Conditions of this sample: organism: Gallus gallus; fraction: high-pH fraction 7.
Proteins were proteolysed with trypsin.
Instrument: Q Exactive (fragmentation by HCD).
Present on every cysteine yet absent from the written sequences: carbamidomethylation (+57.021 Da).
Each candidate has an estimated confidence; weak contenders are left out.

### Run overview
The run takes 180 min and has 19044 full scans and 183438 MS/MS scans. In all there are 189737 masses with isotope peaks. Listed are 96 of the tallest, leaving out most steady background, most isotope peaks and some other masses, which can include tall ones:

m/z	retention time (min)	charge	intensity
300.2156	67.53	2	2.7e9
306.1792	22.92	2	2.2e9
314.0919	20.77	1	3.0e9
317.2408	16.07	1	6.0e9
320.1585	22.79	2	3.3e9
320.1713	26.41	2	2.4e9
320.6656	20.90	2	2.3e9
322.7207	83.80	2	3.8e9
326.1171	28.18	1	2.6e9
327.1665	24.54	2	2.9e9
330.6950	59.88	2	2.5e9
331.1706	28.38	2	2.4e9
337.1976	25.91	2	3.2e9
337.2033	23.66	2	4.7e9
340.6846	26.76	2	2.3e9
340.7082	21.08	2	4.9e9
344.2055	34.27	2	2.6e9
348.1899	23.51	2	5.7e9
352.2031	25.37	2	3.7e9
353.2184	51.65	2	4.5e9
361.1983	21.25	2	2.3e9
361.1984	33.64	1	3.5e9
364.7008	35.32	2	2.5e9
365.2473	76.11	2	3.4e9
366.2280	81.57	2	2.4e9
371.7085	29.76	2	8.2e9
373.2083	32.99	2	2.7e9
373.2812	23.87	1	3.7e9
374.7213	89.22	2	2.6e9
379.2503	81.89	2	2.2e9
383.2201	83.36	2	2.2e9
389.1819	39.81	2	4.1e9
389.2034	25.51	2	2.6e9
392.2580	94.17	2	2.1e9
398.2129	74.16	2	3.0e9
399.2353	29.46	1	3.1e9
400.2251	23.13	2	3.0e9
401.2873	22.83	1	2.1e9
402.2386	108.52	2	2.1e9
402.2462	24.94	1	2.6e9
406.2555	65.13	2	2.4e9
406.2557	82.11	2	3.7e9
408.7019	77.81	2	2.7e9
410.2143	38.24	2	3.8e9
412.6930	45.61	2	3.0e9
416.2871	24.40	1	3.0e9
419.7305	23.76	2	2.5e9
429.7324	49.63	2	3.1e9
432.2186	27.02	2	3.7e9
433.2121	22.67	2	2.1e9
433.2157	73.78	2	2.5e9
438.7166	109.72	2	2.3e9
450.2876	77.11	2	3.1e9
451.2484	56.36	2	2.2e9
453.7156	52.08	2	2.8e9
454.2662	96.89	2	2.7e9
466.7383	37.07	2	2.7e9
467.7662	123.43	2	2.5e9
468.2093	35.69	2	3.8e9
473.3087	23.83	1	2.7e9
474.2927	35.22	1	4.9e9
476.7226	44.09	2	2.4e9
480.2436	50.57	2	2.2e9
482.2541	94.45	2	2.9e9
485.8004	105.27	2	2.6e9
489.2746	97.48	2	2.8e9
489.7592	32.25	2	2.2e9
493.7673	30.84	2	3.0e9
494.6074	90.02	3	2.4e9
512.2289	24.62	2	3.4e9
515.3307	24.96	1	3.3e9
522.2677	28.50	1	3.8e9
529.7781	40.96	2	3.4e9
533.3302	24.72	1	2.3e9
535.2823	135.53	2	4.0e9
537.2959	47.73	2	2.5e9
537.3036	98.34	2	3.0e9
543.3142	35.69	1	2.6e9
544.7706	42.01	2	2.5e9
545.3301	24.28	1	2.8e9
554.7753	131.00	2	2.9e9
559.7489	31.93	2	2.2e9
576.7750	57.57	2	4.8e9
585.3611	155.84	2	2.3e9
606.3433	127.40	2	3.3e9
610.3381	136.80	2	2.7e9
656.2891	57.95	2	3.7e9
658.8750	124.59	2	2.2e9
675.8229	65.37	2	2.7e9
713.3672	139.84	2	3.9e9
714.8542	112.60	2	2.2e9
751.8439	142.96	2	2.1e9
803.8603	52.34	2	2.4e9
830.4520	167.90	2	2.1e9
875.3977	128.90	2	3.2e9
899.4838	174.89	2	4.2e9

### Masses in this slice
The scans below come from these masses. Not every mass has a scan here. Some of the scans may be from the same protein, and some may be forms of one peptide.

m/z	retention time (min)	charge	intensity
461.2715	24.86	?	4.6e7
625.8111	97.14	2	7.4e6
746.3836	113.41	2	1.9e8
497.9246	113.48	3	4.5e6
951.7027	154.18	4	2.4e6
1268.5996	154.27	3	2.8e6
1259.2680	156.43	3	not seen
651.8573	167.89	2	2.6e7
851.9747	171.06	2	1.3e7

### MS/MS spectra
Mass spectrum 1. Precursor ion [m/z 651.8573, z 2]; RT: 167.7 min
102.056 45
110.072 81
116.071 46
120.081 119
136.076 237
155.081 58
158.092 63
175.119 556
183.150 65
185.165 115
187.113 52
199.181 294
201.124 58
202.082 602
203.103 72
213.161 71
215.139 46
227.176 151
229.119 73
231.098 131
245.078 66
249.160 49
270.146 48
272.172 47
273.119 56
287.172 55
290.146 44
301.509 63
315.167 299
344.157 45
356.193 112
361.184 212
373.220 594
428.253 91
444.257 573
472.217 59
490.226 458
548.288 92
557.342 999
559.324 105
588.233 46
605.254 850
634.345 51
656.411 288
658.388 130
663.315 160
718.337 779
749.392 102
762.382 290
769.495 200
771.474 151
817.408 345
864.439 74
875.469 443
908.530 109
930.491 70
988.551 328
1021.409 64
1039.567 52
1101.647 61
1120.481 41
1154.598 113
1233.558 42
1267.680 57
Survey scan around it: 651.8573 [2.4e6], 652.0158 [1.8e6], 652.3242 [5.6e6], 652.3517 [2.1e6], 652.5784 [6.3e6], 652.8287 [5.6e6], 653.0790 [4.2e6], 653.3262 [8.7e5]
Suggested sequence: SNILLVDEIMR
ID confidence: secure
Fragment annotation: y1 (175.119); y4 (548.288); y5 (663.315); y6 (762.382); y7 (875.469); y8 (988.551); b2 (202.082); b3 (315.167); b4 (428.253); y1-NH3 (158.092); a3 (287.172); E immonium (102.056)

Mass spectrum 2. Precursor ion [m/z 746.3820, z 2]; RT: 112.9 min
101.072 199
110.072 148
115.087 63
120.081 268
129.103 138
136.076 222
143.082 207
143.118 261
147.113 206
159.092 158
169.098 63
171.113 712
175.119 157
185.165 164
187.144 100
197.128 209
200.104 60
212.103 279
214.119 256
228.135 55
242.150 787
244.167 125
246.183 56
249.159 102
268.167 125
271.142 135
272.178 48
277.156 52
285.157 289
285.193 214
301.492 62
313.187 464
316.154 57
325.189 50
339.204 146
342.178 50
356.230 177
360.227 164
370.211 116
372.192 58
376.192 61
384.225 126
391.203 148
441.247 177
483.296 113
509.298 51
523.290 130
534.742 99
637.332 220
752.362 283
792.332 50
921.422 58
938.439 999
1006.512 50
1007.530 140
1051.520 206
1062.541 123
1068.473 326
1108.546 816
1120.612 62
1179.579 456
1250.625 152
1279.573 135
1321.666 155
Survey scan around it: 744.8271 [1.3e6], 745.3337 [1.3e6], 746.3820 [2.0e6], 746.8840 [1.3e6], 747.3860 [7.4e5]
Suggested sequence: VAAAAGIWDNYNVK
ID confidence: secure
Fragment annotation: y1 (147.113); y2 (246.183); y3 (360.227); y4 (523.290); y5 (637.332); y6 (752.362); y7 (938.439); y8 (1051.520); y9 (1108.546); y10 (1179.579); y11 (1250.625); y12 (1321.666); b2 (171.113); b3 (242.150); b4 (313.187); b5 (384.225); b6 (441.247); y1-H2O (129.103); y7-NH3 (921.422); a2 (143.118); a4 (285.193); a5 (356.230); internal AA-CO (115.087); internal AA (143.082); internal AAG (200.104); internal NV (214.119); internal AAAG (271.142); internal AAAA (285.157); Y immonium (136.076); W immonium (159.092)

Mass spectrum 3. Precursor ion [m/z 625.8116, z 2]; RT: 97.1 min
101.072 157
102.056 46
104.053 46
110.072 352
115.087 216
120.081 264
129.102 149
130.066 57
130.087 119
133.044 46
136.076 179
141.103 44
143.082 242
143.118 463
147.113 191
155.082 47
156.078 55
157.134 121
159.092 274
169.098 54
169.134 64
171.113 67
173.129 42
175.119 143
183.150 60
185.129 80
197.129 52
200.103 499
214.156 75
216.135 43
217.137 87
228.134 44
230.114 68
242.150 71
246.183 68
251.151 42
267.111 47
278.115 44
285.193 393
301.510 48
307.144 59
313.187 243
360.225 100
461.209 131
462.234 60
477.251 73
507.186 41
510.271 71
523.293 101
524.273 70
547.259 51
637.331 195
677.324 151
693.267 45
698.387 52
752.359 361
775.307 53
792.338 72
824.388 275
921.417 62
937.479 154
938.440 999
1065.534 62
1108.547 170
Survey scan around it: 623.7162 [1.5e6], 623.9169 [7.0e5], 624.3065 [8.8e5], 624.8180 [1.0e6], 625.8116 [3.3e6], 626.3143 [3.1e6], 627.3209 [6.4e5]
Against scan 2, this peptide measures about 241.14 Da lighter. Shared peaks include scan 2's y1, y2, y3, y4, y5, y6, y7 and y9. Moved by the same mass: scan 2's b5 to 143.082 (b2 here), b6 to 200.103 (b3 here).
Suggested sequence: AAGIWDNYNVK
ID confidence: secure
Fragment annotation: y1 (147.113); y2 (246.183); y3 (360.225); y4 (523.293); y5 (637.331); y6 (752.359); y7 (938.440); y9 (1108.547); b2 (143.082); b3 (200.103); b4 (313.187); y1-H2O (129.102); y1-NH3 (130.087); y7-NH3 (921.417); y7-NH3++ (461.209); a2 (115.087); a4 (285.193); internal GI-CO (143.118); internal GI (171.113); internal AGI (242.150); internal NY (278.115); internal DNYN (507.186); Y immonium (136.076); W immonium (159.092)

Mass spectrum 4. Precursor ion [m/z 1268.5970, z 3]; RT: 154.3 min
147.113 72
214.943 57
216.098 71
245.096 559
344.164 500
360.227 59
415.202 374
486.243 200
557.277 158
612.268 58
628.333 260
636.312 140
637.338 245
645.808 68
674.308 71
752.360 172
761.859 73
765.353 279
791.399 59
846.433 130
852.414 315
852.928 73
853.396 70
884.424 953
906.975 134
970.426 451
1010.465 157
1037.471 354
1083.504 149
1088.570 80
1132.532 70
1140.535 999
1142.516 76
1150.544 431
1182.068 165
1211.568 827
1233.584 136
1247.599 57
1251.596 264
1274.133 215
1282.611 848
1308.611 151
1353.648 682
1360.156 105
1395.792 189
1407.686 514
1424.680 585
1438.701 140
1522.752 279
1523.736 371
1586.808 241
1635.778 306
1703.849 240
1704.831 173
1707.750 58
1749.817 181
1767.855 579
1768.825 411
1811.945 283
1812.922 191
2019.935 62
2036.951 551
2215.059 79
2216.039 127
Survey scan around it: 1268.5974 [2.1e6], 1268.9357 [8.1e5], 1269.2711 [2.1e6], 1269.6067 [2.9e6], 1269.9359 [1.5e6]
Against scan 2, this peptide measures about 2312.02 Da heavier. The peaks in common include scan 2's y1, y3, y5 and y6.
Suggested sequence: VQAEHAESGQLTGVDLNTGEPM[+15.9949]VAAAAGIW[+31.9898]DNYNVK
ID confidence: probable
Fragment annotation: y1 (147.113); y3 (360.227); y5 (637.338); y6 (752.360); y7 (970.426); y8 (1083.504); y9 (1140.535); y10 (1211.568); y11 (1282.611); y12 (1353.648); y13 (1424.680); y14 (1523.736); y16 (1767.855); y16++ (884.424); b6 (636.312); b7 (765.353); b10 (1037.471); b11 (1150.544); b12 (1251.596); b13 (1308.611); b14 (1407.686); b15++ (761.859); b16 (1635.778); b17 (1749.817); b20 (2036.951); y16-CH4SO (1703.849); b11-H2O (1132.532); b12-H2O (1233.584); b13-H2O++ (645.808); b20-NH3 (2019.935); b20-NH3++ (1010.465); b23-NH3++ (1182.068); internal NT (216.098); internal PM[+15.9949] (245.096); internal PM[+15.9949]V (344.164); internal PM[+15.9949]VA (415.202); internal PM[+15.9949]VAAA (557.277)

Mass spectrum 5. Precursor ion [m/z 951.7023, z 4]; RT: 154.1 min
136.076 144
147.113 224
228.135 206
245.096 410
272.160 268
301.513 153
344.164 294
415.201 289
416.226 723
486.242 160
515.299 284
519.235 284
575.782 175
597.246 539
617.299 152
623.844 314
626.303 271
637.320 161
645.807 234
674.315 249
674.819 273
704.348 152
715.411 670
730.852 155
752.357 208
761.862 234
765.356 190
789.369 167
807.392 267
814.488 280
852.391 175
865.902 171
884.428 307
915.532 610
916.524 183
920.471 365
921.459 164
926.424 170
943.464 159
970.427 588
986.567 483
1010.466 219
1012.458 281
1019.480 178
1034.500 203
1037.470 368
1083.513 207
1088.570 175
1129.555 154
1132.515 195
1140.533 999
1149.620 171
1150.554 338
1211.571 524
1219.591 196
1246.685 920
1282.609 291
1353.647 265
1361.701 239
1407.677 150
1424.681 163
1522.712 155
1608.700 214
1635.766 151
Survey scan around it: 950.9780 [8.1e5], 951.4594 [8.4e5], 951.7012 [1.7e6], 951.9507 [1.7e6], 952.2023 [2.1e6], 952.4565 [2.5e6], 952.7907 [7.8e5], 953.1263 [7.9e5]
Same neutral mass as scan 4, in a different charge state and at about the same time. Recurring here: scan 4's y7, y8, y9, y10, y11, y12, y13 and y16++.
Suggested sequence: VQAEHAESGQLTGVDLNTGEPM[+15.9949]VAAAAGIW[+31.9898]DNYNVK
ID confidence: probable
Fragment annotation: y1 (147.113); y6 (752.357); y7 (970.427); y8 (1083.513); y9 (1140.533); y10 (1211.571); y11 (1282.609); y12 (1353.647); y13 (1424.681); y16++ (884.428); b2 (228.135); b7 (765.356); b8 (852.391); b10 (1037.470); b10++ (519.235); b11 (1150.554); b11++ (575.782); b12++ (626.303); b14 (1407.677); b14++ (704.348); b15 (1522.712); b15++ (761.862); y19-NH3++ (1019.480); b12-H2O++ (617.299); b13-H2O++ (645.807); b20-NH3++ (1010.466); b22-NH3++ (1132.515); internal PM[+15.9949] (245.096); internal LTG (272.160); internal PM[+15.9949]V (344.164); internal PM[+15.9949]VA (415.201); internal PM[+15.9949]VAA (486.242); Y immonium (136.076)

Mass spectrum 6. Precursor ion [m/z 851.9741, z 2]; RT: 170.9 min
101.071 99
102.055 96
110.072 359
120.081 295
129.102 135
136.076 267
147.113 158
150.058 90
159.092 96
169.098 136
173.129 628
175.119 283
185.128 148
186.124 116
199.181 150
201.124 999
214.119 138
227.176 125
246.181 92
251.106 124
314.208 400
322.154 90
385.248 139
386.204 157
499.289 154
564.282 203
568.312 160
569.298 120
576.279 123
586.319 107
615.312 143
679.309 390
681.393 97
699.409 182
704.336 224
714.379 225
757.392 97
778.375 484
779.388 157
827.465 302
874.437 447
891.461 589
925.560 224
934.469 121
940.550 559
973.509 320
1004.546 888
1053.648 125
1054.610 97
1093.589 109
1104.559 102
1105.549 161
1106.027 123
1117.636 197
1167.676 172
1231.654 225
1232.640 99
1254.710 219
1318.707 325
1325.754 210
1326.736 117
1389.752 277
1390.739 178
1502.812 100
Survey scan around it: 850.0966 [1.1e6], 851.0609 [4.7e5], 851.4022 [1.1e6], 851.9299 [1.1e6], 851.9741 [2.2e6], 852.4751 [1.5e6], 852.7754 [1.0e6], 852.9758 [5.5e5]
Suggested sequence: TVIASNILLVDEIM[+15.9949]R
ID confidence: secure
Fragment annotation: y1 (175.119); y2 (322.154); y4 (564.282); y5 (679.309); y6 (778.375); y7 (891.461); y8 (1004.546); y9 (1117.636); y11 (1318.707); y12 (1389.752); y13 (1502.812); b2 (201.124); b3 (314.208); b4 (385.248); b6 (586.319); b7 (699.409); b9 (925.560); y5-CH4SO (615.312); y6-CH4SO (714.379); y7-CH4SO (827.465); y7-NH3 (874.437); y8-CH4SO (940.550); y10-CH4SO (1167.676); y11-CH4SO (1254.710); b6-H2O (568.312); b6-NH3 (569.298); b7-H2O (681.393); a2 (173.129); internal IA (185.128); internal IL-CO (199.181); internal IL (227.176); internal IASN (386.204); E immonium (102.055)

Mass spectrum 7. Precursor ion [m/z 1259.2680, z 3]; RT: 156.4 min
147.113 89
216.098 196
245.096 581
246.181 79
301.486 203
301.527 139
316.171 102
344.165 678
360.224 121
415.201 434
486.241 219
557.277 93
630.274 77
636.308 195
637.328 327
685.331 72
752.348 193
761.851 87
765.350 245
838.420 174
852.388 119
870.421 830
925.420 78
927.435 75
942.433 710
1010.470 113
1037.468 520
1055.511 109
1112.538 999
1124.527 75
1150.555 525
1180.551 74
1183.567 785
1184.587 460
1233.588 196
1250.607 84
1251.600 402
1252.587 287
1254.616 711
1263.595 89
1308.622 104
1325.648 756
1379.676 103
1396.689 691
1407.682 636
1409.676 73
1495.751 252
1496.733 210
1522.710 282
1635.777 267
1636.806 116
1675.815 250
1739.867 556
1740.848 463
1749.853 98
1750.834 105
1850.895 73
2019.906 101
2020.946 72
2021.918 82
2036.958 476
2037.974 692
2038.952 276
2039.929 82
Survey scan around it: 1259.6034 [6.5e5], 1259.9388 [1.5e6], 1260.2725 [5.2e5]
Relative to scan 4, this peptide measures about 27.99 Da lighter. Recurring here: scan 4's b15++, b16, b17, b20, y1, y3, y5 and y6. Moved by the same mass: scan 4's y7 to 942.433, y8 to 1055.511, y9 to 1112.538, y10 to 1183.567, y11 to 1254.616.
Suggested sequence: VQAEHAESGQLTGVDLNTGEPM[+15.9949]VAAAAGIW[+3.9949]DNYNVK
ID confidence: probable
Fragment annotation: y1 (147.113); y2 (246.181); y3 (360.224); y5 (637.328); y6 (752.348); y7 (942.433); y8 (1055.511); y9 (1112.538); y10 (1183.567); y11 (1254.616); y12 (1325.648); y13 (1396.689); y14 (1495.751); y16 (1739.867); y16++ (870.421); b6 (636.308); b7 (765.350); b8 (852.388); b10 (1037.468); b11 (1150.555); b12 (1251.600); b13 (1308.622); b14 (1407.682); b15 (1522.710); b15++ (761.851); b16 (1635.777); b17 (1749.853); b18 (1850.895); b20 (2036.958); y7-NH3 (925.420); y13-NH3 (1379.676); y16-CH4SO++ (838.420); b12-H2O (1233.588); b20-NH3 (2019.906); b20-NH3++ (1010.470); b25-H2O++ (1252.587); internal NT (216.098); internal PM[+15.9949] (245.096); internal PM[+15.9949]V (344.165); internal PM[+15.9949]VA (415.201); internal PM[+15.9949]VAA (486.241); internal PM[+15.9949]VAAA (557.277); b20 iso1 (2037.974)

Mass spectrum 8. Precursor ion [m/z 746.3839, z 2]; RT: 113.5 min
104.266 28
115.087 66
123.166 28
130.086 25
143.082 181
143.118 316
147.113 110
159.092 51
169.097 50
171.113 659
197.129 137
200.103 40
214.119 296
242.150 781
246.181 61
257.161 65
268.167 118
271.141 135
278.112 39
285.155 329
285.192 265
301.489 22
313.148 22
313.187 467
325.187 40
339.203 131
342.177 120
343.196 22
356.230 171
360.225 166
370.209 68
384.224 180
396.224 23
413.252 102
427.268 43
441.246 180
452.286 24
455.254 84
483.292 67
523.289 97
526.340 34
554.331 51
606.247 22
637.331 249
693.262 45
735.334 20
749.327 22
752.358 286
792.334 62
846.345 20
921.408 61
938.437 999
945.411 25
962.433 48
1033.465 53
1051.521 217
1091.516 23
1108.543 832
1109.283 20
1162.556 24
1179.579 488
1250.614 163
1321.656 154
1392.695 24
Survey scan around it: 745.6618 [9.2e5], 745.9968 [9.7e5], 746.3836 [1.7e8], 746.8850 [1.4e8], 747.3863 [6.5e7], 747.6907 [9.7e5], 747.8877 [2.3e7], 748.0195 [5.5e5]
Same precursor as scan 2. Shared peaks include scan 2's y5, y6, y7, y8, y9, y10, y11 and y12.
Suggested sequence: VAAAAGIWDNYNVK
ID confidence: secure
Fragment annotation: y1 (147.113); y2 (246.181); y3 (360.225); y4 (523.289); y5 (637.331); y6 (752.358); y7 (938.437); y8 (1051.521); y9 (1108.543); y10 (1179.579); y11 (1250.614); y12 (1321.656); y13 (1392.695); b2 (171.113); b3 (242.150); b4 (313.187); b5 (384.224); b6 (441.246); b7 (554.331); y1-NH3 (130.086); y3-NH3 (343.196); y6-NH3 (735.334); y7-NH3 (921.408); y9-NH3 (1091.516); y10-NH3 (1162.556); a2 (143.118); a4 (285.192); a5 (356.230); a6 (413.252); internal AA-CO (115.087); internal AA (143.082); internal AAG (200.103); internal NV (214.119); internal AAAG (271.141); internal NY (278.112); internal AAAA (285.155); W immonium (159.092)

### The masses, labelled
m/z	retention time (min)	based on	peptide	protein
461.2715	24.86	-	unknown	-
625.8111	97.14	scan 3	AAGIWDNYNVK	CCT6
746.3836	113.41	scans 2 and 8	VAAAAGIWDNYNVK	CCT6
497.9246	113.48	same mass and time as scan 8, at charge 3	VAAAAGIWDNYNVK	CCT6
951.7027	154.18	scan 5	VQAEHAESGQLTGVDLNTGEPM[+15.9949]VAAAAGIW[+31.9898]DNYNVK	CCT6
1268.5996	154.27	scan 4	VQAEHAESGQLTGVDLNTGEPM[+15.9949]VAAAAGIW[+31.9898]DNYNVK	CCT6
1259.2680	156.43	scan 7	VQAEHAESGQLTGVDLNTGEPM[+15.9949]VAAAAGIW[+3.9949]DNYNVK	CCT6
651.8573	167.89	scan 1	SNILLVDEIMR	CCT6
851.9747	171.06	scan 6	TVIASNILLVDEIM[+15.9949]R	CCT6

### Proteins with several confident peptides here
- Scans 1, 2, 3, 4, 5, 6, 7 and 8: 5 peptides of T-complex protein 1 subunit zeta (CCT6, Q5ZJ54). These scans cover residues 465-500 and 508-522 of its 530 residues.